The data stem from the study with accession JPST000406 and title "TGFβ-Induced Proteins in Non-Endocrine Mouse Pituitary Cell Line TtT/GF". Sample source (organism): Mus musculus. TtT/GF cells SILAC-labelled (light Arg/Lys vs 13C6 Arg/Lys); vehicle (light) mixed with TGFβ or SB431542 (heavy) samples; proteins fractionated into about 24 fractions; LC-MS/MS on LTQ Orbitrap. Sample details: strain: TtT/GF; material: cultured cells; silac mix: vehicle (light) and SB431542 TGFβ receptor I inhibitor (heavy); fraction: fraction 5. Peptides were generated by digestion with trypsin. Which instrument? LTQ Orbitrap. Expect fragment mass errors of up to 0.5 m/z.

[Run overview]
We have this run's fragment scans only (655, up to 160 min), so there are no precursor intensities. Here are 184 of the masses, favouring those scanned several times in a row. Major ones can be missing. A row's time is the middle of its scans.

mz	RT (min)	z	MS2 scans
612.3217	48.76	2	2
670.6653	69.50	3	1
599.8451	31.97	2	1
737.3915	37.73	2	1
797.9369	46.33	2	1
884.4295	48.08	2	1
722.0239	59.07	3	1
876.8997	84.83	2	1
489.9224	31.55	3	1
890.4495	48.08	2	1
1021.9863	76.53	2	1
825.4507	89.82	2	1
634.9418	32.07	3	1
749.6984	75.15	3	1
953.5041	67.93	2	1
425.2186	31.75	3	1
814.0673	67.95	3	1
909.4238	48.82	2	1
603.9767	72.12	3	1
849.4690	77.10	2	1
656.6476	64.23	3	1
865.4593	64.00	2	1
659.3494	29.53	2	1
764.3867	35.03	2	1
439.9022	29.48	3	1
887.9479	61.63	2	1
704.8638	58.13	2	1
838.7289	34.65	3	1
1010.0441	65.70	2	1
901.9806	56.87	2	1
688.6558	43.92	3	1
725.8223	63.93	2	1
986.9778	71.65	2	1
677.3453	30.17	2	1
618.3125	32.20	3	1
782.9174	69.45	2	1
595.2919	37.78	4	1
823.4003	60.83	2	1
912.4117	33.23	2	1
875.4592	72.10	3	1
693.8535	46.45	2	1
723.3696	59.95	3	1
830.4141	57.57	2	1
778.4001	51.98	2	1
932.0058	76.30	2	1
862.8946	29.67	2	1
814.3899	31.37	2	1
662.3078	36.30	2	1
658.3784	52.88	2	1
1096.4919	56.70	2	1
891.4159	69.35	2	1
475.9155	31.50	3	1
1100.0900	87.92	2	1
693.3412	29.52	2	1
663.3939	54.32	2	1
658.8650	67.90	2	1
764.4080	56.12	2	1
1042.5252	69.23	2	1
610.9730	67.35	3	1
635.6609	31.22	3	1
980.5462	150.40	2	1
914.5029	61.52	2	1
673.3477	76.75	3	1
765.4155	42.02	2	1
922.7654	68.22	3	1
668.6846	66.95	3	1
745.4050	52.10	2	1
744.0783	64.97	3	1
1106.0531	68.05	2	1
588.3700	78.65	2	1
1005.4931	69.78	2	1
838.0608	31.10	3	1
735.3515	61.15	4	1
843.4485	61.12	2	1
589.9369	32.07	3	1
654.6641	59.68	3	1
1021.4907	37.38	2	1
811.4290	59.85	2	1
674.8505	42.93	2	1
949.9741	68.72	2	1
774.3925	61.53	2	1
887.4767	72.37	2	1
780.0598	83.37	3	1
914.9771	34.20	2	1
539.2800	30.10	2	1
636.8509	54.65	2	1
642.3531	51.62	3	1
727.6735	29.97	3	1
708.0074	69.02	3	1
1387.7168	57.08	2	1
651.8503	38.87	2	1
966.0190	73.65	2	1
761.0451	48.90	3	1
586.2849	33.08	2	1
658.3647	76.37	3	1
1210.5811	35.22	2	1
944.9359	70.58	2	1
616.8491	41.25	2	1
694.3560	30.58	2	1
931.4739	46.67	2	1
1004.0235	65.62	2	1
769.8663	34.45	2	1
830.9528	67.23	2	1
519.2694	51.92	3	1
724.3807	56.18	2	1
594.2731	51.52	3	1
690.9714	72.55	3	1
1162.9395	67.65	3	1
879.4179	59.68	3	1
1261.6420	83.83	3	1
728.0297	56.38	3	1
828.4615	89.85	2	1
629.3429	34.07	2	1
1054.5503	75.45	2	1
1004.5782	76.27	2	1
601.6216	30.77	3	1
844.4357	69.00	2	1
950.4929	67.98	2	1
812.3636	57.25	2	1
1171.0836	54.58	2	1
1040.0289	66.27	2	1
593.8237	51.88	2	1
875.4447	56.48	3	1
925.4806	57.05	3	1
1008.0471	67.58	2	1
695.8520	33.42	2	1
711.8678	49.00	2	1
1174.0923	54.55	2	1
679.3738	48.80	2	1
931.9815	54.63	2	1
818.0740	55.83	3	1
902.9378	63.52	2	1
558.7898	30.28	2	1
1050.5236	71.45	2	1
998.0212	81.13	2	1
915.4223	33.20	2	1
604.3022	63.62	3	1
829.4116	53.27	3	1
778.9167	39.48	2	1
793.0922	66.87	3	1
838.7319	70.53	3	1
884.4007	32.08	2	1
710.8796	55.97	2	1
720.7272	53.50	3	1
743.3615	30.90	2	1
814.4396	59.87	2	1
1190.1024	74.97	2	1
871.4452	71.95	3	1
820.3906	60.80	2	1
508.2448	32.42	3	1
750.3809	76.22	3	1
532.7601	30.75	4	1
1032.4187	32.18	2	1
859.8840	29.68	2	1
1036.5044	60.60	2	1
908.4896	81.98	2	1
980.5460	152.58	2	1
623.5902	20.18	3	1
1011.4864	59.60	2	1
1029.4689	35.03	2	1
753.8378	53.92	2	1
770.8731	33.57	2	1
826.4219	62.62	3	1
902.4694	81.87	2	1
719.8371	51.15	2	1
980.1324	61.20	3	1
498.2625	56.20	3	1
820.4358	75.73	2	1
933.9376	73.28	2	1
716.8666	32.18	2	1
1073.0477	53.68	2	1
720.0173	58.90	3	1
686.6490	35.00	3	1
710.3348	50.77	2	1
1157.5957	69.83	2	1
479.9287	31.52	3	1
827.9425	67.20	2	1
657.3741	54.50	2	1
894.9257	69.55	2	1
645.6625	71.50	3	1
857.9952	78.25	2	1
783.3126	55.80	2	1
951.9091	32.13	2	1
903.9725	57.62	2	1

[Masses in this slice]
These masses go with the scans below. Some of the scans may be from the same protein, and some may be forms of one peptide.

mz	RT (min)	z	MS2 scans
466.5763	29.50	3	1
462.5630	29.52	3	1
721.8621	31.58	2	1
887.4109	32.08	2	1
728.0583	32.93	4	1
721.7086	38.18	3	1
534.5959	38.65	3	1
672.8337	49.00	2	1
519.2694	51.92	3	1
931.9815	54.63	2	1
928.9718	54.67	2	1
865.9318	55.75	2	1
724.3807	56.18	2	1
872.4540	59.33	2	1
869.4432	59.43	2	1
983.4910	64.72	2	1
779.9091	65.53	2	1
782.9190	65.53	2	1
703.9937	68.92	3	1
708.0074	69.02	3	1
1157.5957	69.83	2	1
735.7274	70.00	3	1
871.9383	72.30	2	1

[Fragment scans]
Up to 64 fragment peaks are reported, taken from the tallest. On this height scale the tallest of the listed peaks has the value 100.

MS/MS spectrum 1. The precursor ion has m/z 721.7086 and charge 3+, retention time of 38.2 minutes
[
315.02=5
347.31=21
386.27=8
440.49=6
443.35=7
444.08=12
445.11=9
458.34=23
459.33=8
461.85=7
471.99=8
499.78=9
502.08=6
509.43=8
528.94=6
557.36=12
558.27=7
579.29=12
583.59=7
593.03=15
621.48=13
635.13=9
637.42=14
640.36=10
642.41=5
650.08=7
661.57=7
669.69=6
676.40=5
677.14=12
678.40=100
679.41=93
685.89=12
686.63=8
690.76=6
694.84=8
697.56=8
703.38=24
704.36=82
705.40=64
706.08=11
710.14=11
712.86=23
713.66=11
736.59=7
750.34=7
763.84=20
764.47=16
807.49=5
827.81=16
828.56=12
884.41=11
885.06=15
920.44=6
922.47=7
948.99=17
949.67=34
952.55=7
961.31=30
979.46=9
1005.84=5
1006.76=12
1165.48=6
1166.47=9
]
Likeliest peptide: IEPHHTAVLGEGDAVQLENK[+6.0201] (prob. 0.99)
Fragment matches:
509.43: y(4)
637.42: y(5)
736.59: y(6)
807.49: y(7)
922.47: y(8)
461.85: y(8) 2+
979.46: y(9)
1165.48: y(11)
961.31: y(18) 2+
443.35: b(8) 2+
499.78: b(9) 2+
593.03: b(11) 2+
621.48: b(12) 2+
763.84: b(15) 2+
827.81: b(16) 2+
884.41: b(17) 2+
948.99: b(18) 2+

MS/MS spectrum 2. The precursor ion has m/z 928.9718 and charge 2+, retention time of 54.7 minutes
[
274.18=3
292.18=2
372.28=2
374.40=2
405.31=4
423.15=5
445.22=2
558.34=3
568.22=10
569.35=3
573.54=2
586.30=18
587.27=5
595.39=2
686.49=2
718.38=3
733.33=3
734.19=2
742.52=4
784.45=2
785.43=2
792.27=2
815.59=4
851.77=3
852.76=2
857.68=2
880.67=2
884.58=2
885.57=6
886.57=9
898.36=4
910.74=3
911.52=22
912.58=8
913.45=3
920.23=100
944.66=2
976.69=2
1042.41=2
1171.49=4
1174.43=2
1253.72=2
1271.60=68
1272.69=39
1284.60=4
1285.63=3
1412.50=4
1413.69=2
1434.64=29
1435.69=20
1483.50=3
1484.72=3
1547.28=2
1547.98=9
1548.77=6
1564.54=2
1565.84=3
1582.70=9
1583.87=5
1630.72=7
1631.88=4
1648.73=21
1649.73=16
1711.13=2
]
Likeliest peptide: HATIYPTEEELQAVQK (prob. 0.99)
Fragment matches:
445.22: y(4)
815.59: y(7)
1174.43: y(10)
1271.60: y(11)
1434.64: y(12)
1648.73: y(14)
423.15: b(4)
586.30: b(5)
784.45: b(7)
1042.41: b(9)
1171.49: b(10)
1284.60: b(11)
1412.50: b(12)
1483.50: b(13)
1582.70: b(14)
1253.72: y(11)-H2O
1630.72: y(14)-H2O
405.31: b(4)-H2O
568.22: b(5)-H2O
558.34: a(5)
920.23: parent-H2O 2+
569.35: b(5)-H2O isotope
587.27: b(5) isotope
1272.69: y(11) isotope
1285.63: b(11) isotope
1413.69: b(12) isotope
1435.69: y(12) isotope
1583.87: b(14) isotope
1631.88: y(14)-H2O isotope
1649.73: y(14) isotope

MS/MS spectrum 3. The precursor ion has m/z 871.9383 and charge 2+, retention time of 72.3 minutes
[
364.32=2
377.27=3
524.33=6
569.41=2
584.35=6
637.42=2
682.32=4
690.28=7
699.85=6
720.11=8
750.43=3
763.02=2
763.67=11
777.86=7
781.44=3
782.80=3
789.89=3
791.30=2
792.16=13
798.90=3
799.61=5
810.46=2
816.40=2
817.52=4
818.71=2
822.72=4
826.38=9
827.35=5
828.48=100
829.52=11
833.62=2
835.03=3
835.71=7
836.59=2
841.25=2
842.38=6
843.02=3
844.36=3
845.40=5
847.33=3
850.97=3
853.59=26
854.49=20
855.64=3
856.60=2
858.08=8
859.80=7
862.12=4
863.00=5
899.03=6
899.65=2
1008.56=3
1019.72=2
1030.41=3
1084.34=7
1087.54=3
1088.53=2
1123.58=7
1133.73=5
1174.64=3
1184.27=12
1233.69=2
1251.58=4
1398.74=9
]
Likeliest peptide: STGVFQDEELLFSHK[+6.0201] (prob. 0.99)
Fragment matches:
377.27: y(3)
524.33: y(4)
637.42: y(5)
750.43: y(6)
1008.56: y(8)
1123.58: y(9)
1251.58: y(10)
1398.74: y(11)
828.48: y(14) 2+
1233.69: y(10)-H2O
847.33: b(8)-NH3

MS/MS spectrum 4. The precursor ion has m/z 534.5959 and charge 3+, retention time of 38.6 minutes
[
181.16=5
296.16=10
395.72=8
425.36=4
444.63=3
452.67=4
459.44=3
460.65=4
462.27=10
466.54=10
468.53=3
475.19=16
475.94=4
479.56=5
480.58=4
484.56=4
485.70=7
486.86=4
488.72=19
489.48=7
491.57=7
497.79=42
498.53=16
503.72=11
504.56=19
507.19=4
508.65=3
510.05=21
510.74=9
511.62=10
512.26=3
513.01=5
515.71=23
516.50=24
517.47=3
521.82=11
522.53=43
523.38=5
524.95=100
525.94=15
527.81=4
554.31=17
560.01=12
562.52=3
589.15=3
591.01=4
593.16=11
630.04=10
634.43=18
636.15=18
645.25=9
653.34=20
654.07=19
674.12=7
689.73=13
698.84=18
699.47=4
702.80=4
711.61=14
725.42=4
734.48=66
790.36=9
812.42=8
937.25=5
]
Likeliest peptide: K[+6.0201]AESGWFHVEEDR[+6.0201] (prob. 0.99)
Fragment matches:
181.16: y(1)
296.16: y(2)
425.36: y(3)
554.31: y(4)
653.34: y(5)
790.36: y(6)
395.72: y(6) 2+
562.52: y(8) 2+
591.01: y(9) 2+
634.43: y(10) 2+
698.84: y(11) 2+
734.48: y(12) 2+
812.42: b(7)
475.19: b(8) 2+
524.95: b(9) 2+
654.07: b(11) 2+
711.61: b(12) 2+
462.27: b(5)-NH3
466.54: y(11) 3+ or b(8)-H2O 2+

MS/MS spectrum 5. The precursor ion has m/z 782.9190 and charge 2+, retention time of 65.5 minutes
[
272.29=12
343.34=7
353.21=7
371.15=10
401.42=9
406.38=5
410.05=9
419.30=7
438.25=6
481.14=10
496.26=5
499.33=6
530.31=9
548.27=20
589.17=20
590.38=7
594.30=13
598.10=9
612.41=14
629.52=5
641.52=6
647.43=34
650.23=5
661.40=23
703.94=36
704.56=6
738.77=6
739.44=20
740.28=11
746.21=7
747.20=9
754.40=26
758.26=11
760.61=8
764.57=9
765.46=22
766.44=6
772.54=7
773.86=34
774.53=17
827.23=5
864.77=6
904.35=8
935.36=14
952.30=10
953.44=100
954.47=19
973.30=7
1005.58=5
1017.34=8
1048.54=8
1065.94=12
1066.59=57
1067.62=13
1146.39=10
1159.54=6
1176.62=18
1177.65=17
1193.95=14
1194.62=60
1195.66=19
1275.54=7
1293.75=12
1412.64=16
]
Likeliest peptide: SALVQIYELEEHK[+6.0201] (prob. 0.99)
Fragment matches:
419.30: y(3)
548.27: y(4)
661.40: y(5)
953.44: y(7)
1066.59: y(8)
1194.62: y(9)
598.10: y(9) 2+
1293.75: y(10)
647.43: y(10) 2+
703.94: y(11) 2+
739.44: y(12) 2+
371.15: b(4)
499.33: b(5)
612.41: b(6)
904.35: b(8)
1275.54: b(11)
1412.64: b(12)
530.31: y(4)-H2O
772.54: y(6)-H2O
1048.54: y(8)-H2O
1176.62: y(9)-H2O
353.21: b(4)-H2O
594.30: b(6)-H2O
343.34: a(4)
272.29: b(3) or y(2)-H2O
773.86: parent-H2O 2+
954.47: y(7) isotope
1067.62: y(8) isotope
1195.66: y(9) isotope

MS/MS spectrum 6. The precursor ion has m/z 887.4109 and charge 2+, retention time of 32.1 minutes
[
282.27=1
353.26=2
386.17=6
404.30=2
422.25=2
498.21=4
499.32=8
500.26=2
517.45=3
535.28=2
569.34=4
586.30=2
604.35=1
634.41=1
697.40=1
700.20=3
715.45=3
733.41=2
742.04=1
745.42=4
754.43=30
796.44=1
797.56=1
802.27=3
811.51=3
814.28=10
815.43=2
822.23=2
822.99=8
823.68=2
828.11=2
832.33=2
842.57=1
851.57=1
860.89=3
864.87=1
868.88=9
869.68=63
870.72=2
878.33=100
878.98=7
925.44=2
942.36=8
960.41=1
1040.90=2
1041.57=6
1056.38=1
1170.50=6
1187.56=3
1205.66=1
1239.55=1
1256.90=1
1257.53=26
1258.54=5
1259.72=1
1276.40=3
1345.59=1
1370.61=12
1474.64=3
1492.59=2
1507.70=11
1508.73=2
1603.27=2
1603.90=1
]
Likeliest peptide: EHHLSEVQNMASEEK[+6.0201] (prob. 0.99)
Fragment matches:
498.21: y(4)
569.34: y(5)
700.20: y(6)
942.36: y(8)
1041.57: y(9)
1170.50: y(10)
1257.53: y(11)
1370.61: y(12)
1507.70: y(13)
754.43: y(13) 2+
822.99: y(14) 2+
733.41: b(6)
832.33: b(7)
960.41: b(8)
1276.40: b(11)
1492.59: b(13)
925.44: y(8)-NH3
1239.55: y(11)-H2O
745.42: y(13)-H2O 2+
386.17: b(3)-H2O
499.32: b(4)-H2O
586.30: b(5)-H2O
1187.56: b(10)-H2O
1345.59: b(12)-H2O
1474.64: b(13)-H2O
814.28: y(7) or b(7)-H2O
878.33: parent-H2O 2+
500.26: b(4)-H2O isotope
1508.73: y(13) isotope

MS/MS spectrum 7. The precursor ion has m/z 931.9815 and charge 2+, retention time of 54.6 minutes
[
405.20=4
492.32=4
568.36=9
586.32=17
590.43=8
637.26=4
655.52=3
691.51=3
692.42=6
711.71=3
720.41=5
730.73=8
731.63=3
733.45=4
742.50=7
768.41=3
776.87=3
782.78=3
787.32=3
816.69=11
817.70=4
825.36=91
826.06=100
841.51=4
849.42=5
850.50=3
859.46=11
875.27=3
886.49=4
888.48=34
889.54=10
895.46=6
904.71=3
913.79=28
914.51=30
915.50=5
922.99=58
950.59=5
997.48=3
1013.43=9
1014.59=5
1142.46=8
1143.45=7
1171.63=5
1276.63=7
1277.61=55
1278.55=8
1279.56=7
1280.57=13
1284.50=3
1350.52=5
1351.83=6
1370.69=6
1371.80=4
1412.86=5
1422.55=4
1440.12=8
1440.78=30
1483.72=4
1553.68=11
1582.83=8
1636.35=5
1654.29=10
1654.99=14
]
Against scan 2, the neutral mass is about 6.02 Da heavier. The peaks in common include that scan's b(5), b(10), b(11), b(12), b(13) and b(14). Shifted by that mass: scan 2's y(11) to 1277.61, y(12) to 1440.78, y(14) to 1654.99.
Likeliest peptide: HATIYPTEEELQAVQK[+6.0201] (prob. 0.99)
Fragment matches:
692.42: y(6)
950.59: y(8)
1277.61: y(11)
1440.78: y(12)
1553.68: y(13)
1654.99: y(14)
586.32: b(5)
1171.63: b(10)
1284.50: b(11)
1412.86: b(12)
1483.72: b(13)
1582.83: b(14)
405.20: b(4)-H2O
568.36: b(5)-H2O
895.46: b(8)-H2O
655.52: a(6)
922.99: parent-H2O 2+
1278.55: y(11) isotope

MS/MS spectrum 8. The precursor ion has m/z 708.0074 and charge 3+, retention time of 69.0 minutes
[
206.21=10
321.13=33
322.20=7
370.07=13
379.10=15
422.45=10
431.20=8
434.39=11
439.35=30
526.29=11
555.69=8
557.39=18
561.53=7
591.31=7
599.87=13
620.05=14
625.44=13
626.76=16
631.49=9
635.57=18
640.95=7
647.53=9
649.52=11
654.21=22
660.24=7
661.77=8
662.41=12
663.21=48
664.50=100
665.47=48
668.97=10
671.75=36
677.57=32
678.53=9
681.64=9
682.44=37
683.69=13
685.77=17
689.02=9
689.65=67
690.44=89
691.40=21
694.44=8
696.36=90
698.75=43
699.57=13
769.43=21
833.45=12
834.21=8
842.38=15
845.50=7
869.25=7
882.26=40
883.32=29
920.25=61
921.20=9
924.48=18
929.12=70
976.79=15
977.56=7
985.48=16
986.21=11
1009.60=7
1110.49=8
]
Likeliest peptide: MK[+6.0201]PWFEVGEENSGWSAQK[+6.0201] (prob. 0.99)
Fragment matches:
439.35: y(4)
625.44: y(5)
682.44: y(6)
769.43: y(7)
599.87: y(11) 2+
649.52: y(12) 2+
929.12: y(16) 2+
664.50: y(17) 3+
696.36: b(5)
924.48: b(7)
1110.49: b(9)
555.69: b(9) 2+
677.57: b(11) 2+
842.38: b(14) 2+
985.48: b(17) 2+
833.45: b(14)-H2O 2+

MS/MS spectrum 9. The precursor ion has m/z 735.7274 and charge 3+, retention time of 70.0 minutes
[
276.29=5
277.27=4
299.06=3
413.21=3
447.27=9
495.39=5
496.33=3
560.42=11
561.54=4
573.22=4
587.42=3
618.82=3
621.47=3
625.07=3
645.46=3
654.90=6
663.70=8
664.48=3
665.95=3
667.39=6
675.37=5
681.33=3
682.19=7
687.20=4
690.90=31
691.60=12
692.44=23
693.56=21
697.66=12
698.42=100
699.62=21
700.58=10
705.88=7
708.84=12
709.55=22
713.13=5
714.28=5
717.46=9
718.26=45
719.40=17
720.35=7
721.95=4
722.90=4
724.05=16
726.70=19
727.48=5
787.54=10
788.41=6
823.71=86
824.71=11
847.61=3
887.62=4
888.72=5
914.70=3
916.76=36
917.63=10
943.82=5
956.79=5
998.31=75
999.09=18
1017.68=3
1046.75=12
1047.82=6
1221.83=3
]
Likeliest peptide: IPYGEPMPVGFEEK[+6.0201]PVYIK[+6.0201] (prob. 0.99)
Fragment matches:
1017.68: y(8)
1221.83: y(10)
709.55: y(12) 2+
823.71: y(14) 2+
916.76: y(16) 2+
998.31: y(17) 2+
1046.75: y(18) 2+
698.42: y(18) 3+
560.42: b(5)
724.05: b(13) 2+
413.21: b(4)-H2O
561.54: b(5) isotope

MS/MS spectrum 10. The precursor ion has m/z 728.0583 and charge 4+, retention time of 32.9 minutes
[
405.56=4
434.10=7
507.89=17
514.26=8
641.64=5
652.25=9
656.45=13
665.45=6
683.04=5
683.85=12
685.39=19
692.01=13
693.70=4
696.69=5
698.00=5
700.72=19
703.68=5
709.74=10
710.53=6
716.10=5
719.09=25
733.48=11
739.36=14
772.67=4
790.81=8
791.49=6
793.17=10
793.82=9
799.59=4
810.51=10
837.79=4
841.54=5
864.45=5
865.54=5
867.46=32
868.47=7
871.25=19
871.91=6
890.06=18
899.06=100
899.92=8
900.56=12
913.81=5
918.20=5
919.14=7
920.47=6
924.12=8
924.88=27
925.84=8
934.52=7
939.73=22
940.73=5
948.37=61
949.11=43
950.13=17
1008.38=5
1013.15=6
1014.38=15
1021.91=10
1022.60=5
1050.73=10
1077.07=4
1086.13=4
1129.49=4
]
Likeliest peptide: HC[+57.0215]TDQQSENHEVDTDVFGASC[+57.0215]TTHK[+6.0201] (prob. 0.99)
Fragment matches:
652.25: y(5)
739.36: y(6)
810.51: y(7)
867.46: y(8)
1014.38: y(9)
507.89: y(9) 2+
665.45: y(12) 2+
685.39: y(18) 3+
924.88: y(24) 3+
514.26: b(4)
683.85: b(11) 2+
733.48: b(12) 2+
790.81: b(13) 2+
841.54: b(14) 2+
899.06: b(15) 2+
948.37: b(16) 2+
1021.91: b(17) 2+
1050.73: b(18) 2+
700.72: b(18) 3+
1086.13: b(19) 2+
1129.49: b(20) 2+
656.45: y(12)-H2O 2+
890.06: b(15)-H2O 2+
868.47: y(8) isotope

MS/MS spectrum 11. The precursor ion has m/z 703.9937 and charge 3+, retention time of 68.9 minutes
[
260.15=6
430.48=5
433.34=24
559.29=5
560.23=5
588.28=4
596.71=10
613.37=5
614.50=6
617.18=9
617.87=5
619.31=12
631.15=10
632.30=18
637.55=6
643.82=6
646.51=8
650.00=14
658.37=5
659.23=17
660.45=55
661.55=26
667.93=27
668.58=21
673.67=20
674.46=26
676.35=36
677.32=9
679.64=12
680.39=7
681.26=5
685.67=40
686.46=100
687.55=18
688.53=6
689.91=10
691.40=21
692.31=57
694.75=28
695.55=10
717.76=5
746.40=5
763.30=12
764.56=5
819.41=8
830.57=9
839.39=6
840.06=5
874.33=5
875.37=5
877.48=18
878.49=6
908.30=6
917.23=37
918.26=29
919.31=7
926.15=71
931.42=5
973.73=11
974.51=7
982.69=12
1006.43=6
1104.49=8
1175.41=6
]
Likeliest peptide: MKPWFEVGEENSGWSAQK (prob. 0.99)
Fragment matches:
433.34: y(4)
619.31: y(5)
676.35: y(6)
763.30: y(7)
1006.43: y(9)
596.71: y(11) 2+
646.51: y(12) 2+
926.15: y(16) 2+
660.45: y(17) 3+
260.15: b(2)
819.41: b(6)
1104.49: b(9)
617.18: b(10) 2+
674.46: b(11) 2+
717.76: b(12) 2+
839.39: b(14) 2+
982.69: b(17) 2+
658.37: y(6)-H2O
659.23: y(6)-NH3
559.29: y(10)-H2O 2+
830.57: b(14)-H2O 2+
877.48: y(8) or y(15) 2+
677.32: y(6) isotope

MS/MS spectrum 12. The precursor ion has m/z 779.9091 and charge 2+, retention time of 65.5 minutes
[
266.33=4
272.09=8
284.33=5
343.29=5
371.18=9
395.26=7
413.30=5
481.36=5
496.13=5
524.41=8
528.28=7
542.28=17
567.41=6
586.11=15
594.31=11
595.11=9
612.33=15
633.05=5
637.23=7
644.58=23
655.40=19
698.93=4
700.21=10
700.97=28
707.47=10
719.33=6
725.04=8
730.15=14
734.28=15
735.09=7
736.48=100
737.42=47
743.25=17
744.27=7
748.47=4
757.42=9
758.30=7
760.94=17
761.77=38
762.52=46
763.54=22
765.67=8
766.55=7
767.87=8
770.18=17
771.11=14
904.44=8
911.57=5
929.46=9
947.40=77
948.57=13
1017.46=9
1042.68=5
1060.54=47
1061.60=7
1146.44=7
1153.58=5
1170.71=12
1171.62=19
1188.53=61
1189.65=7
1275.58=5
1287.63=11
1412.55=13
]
Compared with scan 5, this peptide measures about 6.02 Da lighter. The peaks in common include scan 5's b(4), b(6), b(8), b(11) and b(12). Moved by the same mass: that scan's y(3) to 413.30, y(4) to 542.28, y(5) to 655.40, y(7) to 947.40, y(8) to 1060.54.
Likeliest peptide: SALVQIYELEEHK (prob. 0.99)
Fragment matches:
284.33: y(2)
413.30: y(3)
542.28: y(4)
655.40: y(5)
947.40: y(7)
1060.54: y(8)
1188.53: y(9)
1287.63: y(10)
644.58: y(10) 2+
700.97: y(11) 2+
736.48: y(12) 2+
272.09: b(3)
371.18: b(4)
612.33: b(6)
904.44: b(8)
1017.46: b(9)
1146.44: b(10)
1275.58: b(11)
1412.55: b(12)
395.26: y(3)-H2O
637.23: y(5)-H2O
929.46: y(7)-H2O
1171.62: y(9)-NH3
481.36: b(5)-H2O
594.31: b(6)-H2O
757.42: b(7)-H2O
343.29: a(4)
948.57: y(7) isotope
1061.60: y(8) isotope
1189.65: y(9) isotope

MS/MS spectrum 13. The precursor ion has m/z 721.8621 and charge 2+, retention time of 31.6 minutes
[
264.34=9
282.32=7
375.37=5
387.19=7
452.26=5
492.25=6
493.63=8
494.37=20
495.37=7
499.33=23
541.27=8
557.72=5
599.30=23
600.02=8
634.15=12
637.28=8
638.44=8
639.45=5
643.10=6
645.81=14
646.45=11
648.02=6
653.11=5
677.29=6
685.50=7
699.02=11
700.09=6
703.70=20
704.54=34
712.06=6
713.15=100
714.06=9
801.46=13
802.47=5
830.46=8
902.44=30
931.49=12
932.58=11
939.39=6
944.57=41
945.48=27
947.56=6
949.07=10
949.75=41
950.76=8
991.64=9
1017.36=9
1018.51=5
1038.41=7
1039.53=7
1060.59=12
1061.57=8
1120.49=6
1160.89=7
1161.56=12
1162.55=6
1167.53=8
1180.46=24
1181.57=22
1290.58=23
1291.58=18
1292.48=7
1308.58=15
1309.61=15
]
Likeliest peptide: K[+6.0201]QYDTYGEEGLK[+6.0201] (prob. 0.99)
Fragment matches:
452.26: y(4)
801.46: y(7)
902.44: y(8)
1017.36: y(9)
1180.46: y(10)
1308.58: y(11)
541.27: b(4)
1120.49: b(9)
1290.58: b(11)
645.81: b(11) 2+ or y(11)-H2O 2+
713.15: parent-H2O 2+
802.47: y(7) isotope
1018.51: y(9) isotope
1181.57: y(10) isotope
1309.61: y(11) isotope

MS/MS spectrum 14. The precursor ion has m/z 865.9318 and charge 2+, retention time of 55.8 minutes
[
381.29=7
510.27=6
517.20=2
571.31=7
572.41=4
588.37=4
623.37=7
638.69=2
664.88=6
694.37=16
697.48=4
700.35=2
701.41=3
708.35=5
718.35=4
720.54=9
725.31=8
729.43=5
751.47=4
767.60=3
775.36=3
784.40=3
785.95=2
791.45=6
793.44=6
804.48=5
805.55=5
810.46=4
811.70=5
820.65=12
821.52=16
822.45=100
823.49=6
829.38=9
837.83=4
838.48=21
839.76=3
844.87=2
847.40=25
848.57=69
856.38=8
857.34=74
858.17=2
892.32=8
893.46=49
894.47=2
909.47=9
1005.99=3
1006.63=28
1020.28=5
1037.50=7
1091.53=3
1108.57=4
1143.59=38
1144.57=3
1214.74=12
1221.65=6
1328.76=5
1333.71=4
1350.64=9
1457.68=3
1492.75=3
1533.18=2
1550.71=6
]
Likeliest peptide: C[+57.0215]LENAHLAQALEAER[+6.0201] (prob. 0.99)
Fragment matches:
381.29: y(3)
510.27: y(4)
623.37: y(5)
694.37: y(6)
822.45: y(7)
893.46: y(8)
1006.63: y(9)
1143.59: y(10)
1214.74: y(11)
1328.76: y(12)
664.88: y(12) 2+
1457.68: y(13)
729.43: y(13) 2+
785.95: y(14) 2+
517.20: b(4)
588.37: b(5)
725.31: b(6)
838.48: b(7)
909.47: b(8)
1037.50: b(9)
1108.57: b(10)
1221.65: b(11)
1350.64: b(12)
1550.71: b(14)
804.48: y(7)-H2O
720.54: y(13)-H2O 2+
571.31: b(5)-NH3
708.35: b(6)-NH3
821.52: b(7)-NH3
892.32: b(8)-NH3
1091.53: b(10)-NH3
1333.71: b(12)-NH3
810.46: a(7)
857.34: parent-H2O 2+
823.49: y(7) isotope
894.47: y(8) isotope
1144.57: y(10) isotope

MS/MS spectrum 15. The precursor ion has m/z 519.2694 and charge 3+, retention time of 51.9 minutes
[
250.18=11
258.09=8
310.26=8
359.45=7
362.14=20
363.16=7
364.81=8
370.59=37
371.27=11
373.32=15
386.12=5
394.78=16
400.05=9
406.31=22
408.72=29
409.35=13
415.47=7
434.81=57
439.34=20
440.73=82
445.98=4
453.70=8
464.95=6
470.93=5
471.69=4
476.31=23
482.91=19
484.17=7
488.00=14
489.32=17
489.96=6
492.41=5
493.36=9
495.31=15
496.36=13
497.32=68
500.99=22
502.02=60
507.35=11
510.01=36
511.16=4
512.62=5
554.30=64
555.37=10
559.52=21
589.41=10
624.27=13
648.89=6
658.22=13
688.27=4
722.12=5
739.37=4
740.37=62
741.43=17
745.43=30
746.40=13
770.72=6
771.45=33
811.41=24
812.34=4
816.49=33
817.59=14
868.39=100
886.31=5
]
Likeliest peptide: LQHPLGVAWDEER[+6.0201] (prob. 0.99)
Fragment matches:
310.26: y(2)
439.34: y(3)
554.30: y(4)
740.37: y(5)
811.41: y(6)
406.31: y(6) 2+
484.17: y(8) 2+
722.12: y(12) 2+
476.31: b(4)
745.43: b(7)
373.32: b(7) 2+
816.49: b(8)
408.72: b(8) 2+
502.02: b(9) 2+
559.52: b(10) 2+
648.89: y(11)-H2O 2+
589.41: b(5) or y(10) 2+
555.37: y(4) isotope
741.43: y(5) isotope
746.40: b(7) isotope
812.34: y(6) isotope
817.59: b(8) isotope

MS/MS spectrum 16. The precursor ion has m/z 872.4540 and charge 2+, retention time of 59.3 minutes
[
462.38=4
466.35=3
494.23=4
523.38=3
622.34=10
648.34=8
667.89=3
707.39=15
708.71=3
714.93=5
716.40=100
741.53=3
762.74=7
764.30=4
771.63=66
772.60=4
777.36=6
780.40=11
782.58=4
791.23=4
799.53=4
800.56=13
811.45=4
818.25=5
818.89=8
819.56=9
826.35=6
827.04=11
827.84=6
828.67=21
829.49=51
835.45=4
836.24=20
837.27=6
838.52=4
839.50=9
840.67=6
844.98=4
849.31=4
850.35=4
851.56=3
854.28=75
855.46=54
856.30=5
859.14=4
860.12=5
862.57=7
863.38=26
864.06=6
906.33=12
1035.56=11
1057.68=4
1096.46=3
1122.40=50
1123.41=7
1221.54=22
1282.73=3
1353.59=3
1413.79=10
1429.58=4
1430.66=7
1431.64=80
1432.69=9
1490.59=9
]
Likeliest peptide: ALQPIVSEEEWAHTK[+6.0201] (prob. 0.99)
Fragment matches:
648.34: y(5)
777.36: y(6)
906.33: y(7)
1035.56: y(8)
1122.40: y(9)
1221.54: y(10)
667.89: y(11) 2+
1431.64: y(12)
716.40: y(12) 2+
780.40: y(13) 2+
523.38: b(5)
622.34: b(6)
1096.46: b(10)
1353.59: b(12)
1490.59: b(13)
707.39: y(12)-H2O 2+
863.38: parent-H2O 2+
1123.41: y(9) isotope
1432.69: y(12) isotope

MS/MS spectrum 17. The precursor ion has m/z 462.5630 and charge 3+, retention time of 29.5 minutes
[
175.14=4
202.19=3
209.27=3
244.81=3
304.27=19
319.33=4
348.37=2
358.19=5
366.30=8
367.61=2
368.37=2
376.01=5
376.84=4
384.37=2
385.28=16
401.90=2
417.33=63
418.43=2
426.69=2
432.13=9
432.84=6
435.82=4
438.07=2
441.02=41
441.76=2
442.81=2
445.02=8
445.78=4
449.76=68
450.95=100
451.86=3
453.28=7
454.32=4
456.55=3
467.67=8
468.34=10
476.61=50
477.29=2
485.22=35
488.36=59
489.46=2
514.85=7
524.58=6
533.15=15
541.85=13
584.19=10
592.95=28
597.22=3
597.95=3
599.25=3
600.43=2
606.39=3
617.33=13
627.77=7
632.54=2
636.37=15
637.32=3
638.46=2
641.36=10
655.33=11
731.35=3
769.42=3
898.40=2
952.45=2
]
Likeliest peptide: NSRPEANEALER (prob. 0.99)
Fragment matches:
175.14: y(1)
304.27: y(2)
417.33: y(3)
209.27: y(3) 2+
488.36: y(4)
617.33: y(5)
731.35: y(6)
366.30: y(6) 2+
401.90: y(7) 2+
514.85: y(9) 2+
592.95: y(10) 2+
636.37: y(11) 2+
202.19: b(2)
358.19: b(3)
655.33: b(6)
769.42: b(7)
385.28: b(7) 2+
898.40: b(8)
449.76: b(8) 2+
485.22: b(9) 2+
541.85: b(10) 2+
606.39: b(11) 2+
441.02: b(8)-H2O 2+
533.15: b(10)-H2O 2+ or b(10)-NH3 2+
584.19: b(5) or y(10)-H2O 2+
418.43: y(3) isotope
489.46: y(4) isotope

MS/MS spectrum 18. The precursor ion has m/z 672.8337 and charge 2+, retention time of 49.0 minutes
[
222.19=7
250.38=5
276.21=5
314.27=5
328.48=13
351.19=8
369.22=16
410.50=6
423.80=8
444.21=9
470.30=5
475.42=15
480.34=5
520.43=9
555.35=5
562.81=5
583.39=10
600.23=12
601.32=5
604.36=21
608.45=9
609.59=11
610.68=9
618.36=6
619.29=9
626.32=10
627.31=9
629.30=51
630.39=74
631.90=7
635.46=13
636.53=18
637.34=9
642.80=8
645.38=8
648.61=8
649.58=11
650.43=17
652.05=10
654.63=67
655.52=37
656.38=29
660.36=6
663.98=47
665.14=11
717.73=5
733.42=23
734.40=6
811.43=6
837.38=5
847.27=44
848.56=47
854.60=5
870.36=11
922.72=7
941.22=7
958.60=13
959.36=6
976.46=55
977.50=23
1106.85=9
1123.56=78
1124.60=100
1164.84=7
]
Likeliest peptide: SK[+6.0201]FENEEFFR[+6.0201] (prob. 0.99)
Fragment matches:
475.42: y(3)
604.36: y(4)
733.42: y(5)
847.27: y(6)
976.46: y(7)
1123.56: y(8)
629.30: y(9) 2+
222.19: b(2)
369.22: b(3)
870.36: b(7)
351.19: b(3)-H2O
480.34: b(4)-H2O
470.30: a(4)
663.98: parent-H2O 2+
734.40: y(5) isotope
977.50: y(7) isotope

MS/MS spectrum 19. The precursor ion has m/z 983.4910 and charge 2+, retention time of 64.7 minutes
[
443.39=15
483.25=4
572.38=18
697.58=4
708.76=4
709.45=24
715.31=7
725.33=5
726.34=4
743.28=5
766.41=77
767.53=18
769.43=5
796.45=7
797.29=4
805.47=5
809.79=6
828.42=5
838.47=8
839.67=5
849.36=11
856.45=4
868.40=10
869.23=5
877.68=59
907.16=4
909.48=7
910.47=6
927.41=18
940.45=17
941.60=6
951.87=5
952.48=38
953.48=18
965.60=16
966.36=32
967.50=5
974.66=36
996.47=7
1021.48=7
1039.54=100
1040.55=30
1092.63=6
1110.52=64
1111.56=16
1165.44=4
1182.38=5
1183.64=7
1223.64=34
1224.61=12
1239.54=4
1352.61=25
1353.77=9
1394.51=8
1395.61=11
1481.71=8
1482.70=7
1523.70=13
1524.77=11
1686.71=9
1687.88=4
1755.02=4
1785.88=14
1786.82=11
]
Likeliest peptide: LVGSQEELASWGHEYVR[+6.0201] (prob. 0.99)
Fragment matches:
443.39: y(3)
572.38: y(4)
709.45: y(5)
766.41: y(6)
952.48: y(7)
1039.54: y(8)
1110.52: y(9)
1223.64: y(10)
1352.61: y(11)
1481.71: y(12)
805.47: y(13) 2+
849.36: y(14) 2+
877.68: y(15) 2+
743.28: b(7)
856.45: b(8)
927.41: b(9)
1523.70: b(14)
1686.71: b(15)
1785.88: b(16)
1021.48: y(8)-H2O
1092.63: y(9)-H2O
796.45: y(13)-H2O 2+
868.40: y(15)-H2O 2+
725.33: b(7)-H2O
838.47: b(8)-H2O
909.48: b(9)-H2O
996.47: b(10)-H2O
1183.64: b(11)-NH3
1239.54: b(12)-H2O
715.31: a(7)
828.42: a(8)
974.66: parent-H2O 2+
767.53: y(6) isotope
953.48: y(7) isotope
1040.55: y(8) isotope
1111.56: y(9) isotope
1224.61: y(10) isotope
1353.77: y(11) isotope
1482.70: y(12) isotope
1524.77: b(14) isotope
1687.88: b(15) isotope
1786.82: b(16) isotope

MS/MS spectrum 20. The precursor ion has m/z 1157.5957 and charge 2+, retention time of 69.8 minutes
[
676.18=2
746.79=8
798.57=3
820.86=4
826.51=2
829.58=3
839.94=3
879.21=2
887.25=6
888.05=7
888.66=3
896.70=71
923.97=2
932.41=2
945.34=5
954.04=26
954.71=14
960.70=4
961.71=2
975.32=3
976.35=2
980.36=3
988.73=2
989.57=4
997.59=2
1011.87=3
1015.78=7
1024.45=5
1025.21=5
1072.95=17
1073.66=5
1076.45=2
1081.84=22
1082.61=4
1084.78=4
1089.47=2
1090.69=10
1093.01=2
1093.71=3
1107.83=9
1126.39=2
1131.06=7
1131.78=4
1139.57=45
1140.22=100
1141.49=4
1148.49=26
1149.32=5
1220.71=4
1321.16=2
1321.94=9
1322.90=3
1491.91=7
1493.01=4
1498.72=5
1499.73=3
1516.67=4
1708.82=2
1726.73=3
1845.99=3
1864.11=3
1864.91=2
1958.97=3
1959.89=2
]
Likeliest peptide: EYDDNGEGITIFR[+6.0201]PLHLANK[+6.0201] (prob. 0.99)
Fragment matches:
798.57: y(7)
960.70: y(8)
1107.83: y(9)
1220.71: y(10)
1321.94: y(11)
1491.91: y(13)
746.79: y(13) 2+
896.70: y(16) 2+
954.04: y(17) 2+
1011.87: y(18) 2+
1516.67: b(13)
1726.73: b(15)
1864.11: b(16)
1081.84: b(19) 2+
1090.69: y(9)-NH3
975.32: b(9)-H2O
1076.45: b(10)-H2O
1498.72: b(13)-H2O
1708.82: b(15)-H2O
1845.99: b(16)-H2O
1958.97: b(17)-H2O
1072.95: b(19)-H2O 2+ or b(19)-NH3 2+
1148.49: parent-H2O 2+
961.71: y(8) isotope
1322.90: y(11) isotope
1493.01: y(13) isotope
1959.89: b(17)-H2O isotope

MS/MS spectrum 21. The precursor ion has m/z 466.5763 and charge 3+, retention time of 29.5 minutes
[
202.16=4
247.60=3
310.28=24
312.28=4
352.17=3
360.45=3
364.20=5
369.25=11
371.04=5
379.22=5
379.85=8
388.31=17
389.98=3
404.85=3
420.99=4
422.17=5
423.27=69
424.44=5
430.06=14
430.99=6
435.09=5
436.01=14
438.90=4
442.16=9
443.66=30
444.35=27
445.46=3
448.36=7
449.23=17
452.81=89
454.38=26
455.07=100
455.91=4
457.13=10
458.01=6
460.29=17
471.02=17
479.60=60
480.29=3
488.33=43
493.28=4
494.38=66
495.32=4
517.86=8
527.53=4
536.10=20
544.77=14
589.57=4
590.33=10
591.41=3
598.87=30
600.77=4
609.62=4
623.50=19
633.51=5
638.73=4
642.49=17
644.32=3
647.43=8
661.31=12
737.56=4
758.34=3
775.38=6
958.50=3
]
Compared with scan 17, this peptide measures about 12.04 Da heavier. The peaks in common include that scan's b(2). Moved by the same mass, divided by the ion's charge: scan 17's y(10) 2+ to 598.87, y(11) 2+ to 642.49.
Likeliest peptide: NSR[+6.0201]PEANEALER[+6.0201] (prob. 0.99)
Fragment matches:
310.28: y(2)
423.27: y(3)
494.38: y(4)
623.50: y(5)
737.56: y(6)
369.25: y(6) 2+
404.85: y(7) 2+
517.86: y(9) 2+
598.87: y(10) 2+
642.49: y(11) 2+
202.16: b(2)
364.20: b(3)
590.33: b(5)
661.31: b(6)
775.38: b(7)
388.31: b(7) 2+
452.81: b(8) 2+
488.33: b(9) 2+
544.77: b(10) 2+
644.32: b(6)-NH3
443.66: b(8)-H2O 2+
958.50: b(9)-NH3
536.10: b(10)-H2O 2+
424.44: y(3) isotope
495.32: y(4) isotope
591.41: b(5) isotope

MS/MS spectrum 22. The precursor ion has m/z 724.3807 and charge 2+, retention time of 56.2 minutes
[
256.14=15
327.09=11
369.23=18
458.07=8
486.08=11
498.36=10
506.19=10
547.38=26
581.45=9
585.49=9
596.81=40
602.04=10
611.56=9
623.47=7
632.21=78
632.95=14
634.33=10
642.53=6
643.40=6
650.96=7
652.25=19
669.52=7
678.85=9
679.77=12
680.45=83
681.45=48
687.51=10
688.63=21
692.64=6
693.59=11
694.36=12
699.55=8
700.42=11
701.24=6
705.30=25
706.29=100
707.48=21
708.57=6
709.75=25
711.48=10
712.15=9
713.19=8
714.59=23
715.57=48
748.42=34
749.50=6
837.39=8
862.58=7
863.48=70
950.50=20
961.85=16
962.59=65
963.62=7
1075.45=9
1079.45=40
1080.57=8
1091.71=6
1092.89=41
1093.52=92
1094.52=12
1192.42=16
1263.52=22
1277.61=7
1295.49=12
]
Likeliest peptide: ALAVMVDHLESEK[+6.0201] (prob. 0.99)
Fragment matches:
369.23: y(3)
498.36: y(4)
611.56: y(5)
748.42: y(6)
863.48: y(7)
962.59: y(8)
1093.52: y(9)
547.38: y(9) 2+
1192.42: y(10)
596.81: y(10) 2+
1263.52: y(11)
632.21: y(11) 2+
256.14: b(3)
486.08: b(5)
585.49: b(6)
700.42: b(7)
837.39: b(8)
950.50: b(9)
1079.45: b(10)
1295.49: b(12)
1075.45: y(9)-H2O
623.47: y(11)-H2O 2+
1277.61: b(12)-H2O
327.09: a(4)
715.57: parent-H2O 2+
701.24: b(7) isotope
749.50: y(6) isotope
963.62: y(8) isotope
1080.57: b(10) isotope
1094.52: y(9) isotope

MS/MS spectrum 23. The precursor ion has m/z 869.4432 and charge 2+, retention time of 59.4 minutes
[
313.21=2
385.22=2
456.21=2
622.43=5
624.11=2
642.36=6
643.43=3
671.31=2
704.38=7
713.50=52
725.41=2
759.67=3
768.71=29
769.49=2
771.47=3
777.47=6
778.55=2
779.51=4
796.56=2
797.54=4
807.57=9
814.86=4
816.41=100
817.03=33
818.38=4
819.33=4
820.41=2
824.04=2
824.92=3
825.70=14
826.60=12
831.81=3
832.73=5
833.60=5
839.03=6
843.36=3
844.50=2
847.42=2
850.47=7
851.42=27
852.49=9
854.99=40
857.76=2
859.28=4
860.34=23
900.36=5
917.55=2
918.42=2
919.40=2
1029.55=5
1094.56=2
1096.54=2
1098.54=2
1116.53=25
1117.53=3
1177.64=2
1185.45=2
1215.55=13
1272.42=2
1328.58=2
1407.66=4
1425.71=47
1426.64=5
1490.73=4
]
Compared with scan 16, this peptide measures about 6.02 Da lighter. Shared peaks include scan 16's b(6), b(10) and b(13). Shifted by that mass: that scan's y(5) to 642.36, y(6) to 771.47, y(7) to 900.36, y(8) to 1029.55, y(9) to 1116.53.
Likeliest peptide: ALQPIVSEEEWAHTK (prob. 0.99)
Fragment matches:
385.22: y(3)
456.21: y(4)
642.36: y(5)
771.47: y(6)
900.36: y(7)
1029.55: y(8)
1116.53: y(9)
1215.55: y(10)
1425.71: y(12)
713.50: y(12) 2+
777.47: y(13) 2+
313.21: b(3)
622.43: b(6)
1096.54: b(10)
1490.73: b(13)
1098.54: y(9)-H2O
1407.66: y(12)-H2O
860.34: parent-H2O 2+
643.43: y(5) isotope
1117.53: y(9) isotope
1426.64: y(12) isotope

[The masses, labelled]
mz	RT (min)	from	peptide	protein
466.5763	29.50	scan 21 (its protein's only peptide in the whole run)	NSR[+6.0201]PEANEALER[+6.0201]	Clic4 (rests on one peptide)
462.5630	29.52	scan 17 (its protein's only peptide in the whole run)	NSRPEANEALER	Clic4 (rests on one peptide)
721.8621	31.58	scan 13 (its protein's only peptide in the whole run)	K[+6.0201]QYDTYGEEGLK[+6.0201]	Dnajb11 (rests on one peptide)
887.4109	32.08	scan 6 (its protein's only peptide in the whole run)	EHHLSEVQNMASEEK[+6.0201]	Idh3b (rests on one peptide)
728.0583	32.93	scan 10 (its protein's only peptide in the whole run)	HC[+57.0215]TDQQSENHEVDTDVFGASC[+57.0215]TTHK[+6.0201]	Rimoc1 (rests on one peptide)
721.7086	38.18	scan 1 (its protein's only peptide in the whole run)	IEPHHTAVLGEGDAVQLENK[+6.0201]	Pir (rests on one peptide)
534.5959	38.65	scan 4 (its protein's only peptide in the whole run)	K[+6.0201]AESGWFHVEEDR[+6.0201]	Htatsf1 (rests on one peptide)
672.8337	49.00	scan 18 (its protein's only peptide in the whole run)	SK[+6.0201]FENEEFFR[+6.0201]	Cbfb (rests on one peptide)
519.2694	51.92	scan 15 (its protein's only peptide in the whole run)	LQHPLGVAWDEER[+6.0201]	Nhlrc2 (rests on one peptide)
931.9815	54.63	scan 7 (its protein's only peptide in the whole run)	HATIYPTEEELQAVQK[+6.0201]	Zfr (rests on one peptide)
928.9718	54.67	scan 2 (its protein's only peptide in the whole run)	HATIYPTEEELQAVQK	Zfr (rests on one peptide)
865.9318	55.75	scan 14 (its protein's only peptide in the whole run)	C[+57.0215]LENAHLAQALEAER[+6.0201]	Mprip (rests on one peptide)
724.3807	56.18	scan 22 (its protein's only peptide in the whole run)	ALAVMVDHLESEK[+6.0201]	Ckap5 (rests on one peptide)
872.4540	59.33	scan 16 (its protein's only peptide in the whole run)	ALQPIVSEEEWAHTK[+6.0201]	Crat (rests on one peptide)
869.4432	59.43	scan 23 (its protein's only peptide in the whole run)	ALQPIVSEEEWAHTK	Crat (rests on one peptide)
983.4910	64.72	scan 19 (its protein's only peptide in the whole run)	LVGSQEELASWGHEYVR[+6.0201]	Psmd2 (rests on one peptide)
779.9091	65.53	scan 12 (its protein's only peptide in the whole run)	SALVQIYELEEHK	Prkag1 (rests on one peptide)
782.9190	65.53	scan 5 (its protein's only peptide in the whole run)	SALVQIYELEEHK[+6.0201]	Prkag1 (rests on one peptide)
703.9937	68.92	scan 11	MKPWFEVGEENSGWSAQK	Uso1
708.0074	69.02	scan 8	MK[+6.0201]PWFEVGEENSGWSAQK[+6.0201]	Uso1
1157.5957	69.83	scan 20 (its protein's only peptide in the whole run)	EYDDNGEGITIFR[+6.0201]PLHLANK[+6.0201]	Pdia3 (rests on one peptide)
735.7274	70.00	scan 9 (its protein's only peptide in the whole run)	IPYGEPMPVGFEEK[+6.0201]PVYIK[+6.0201]	Ascc3 (rests on one peptide)
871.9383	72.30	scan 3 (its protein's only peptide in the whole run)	STGVFQDEELLFSHK[+6.0201]	Washc2 (rests on one peptide)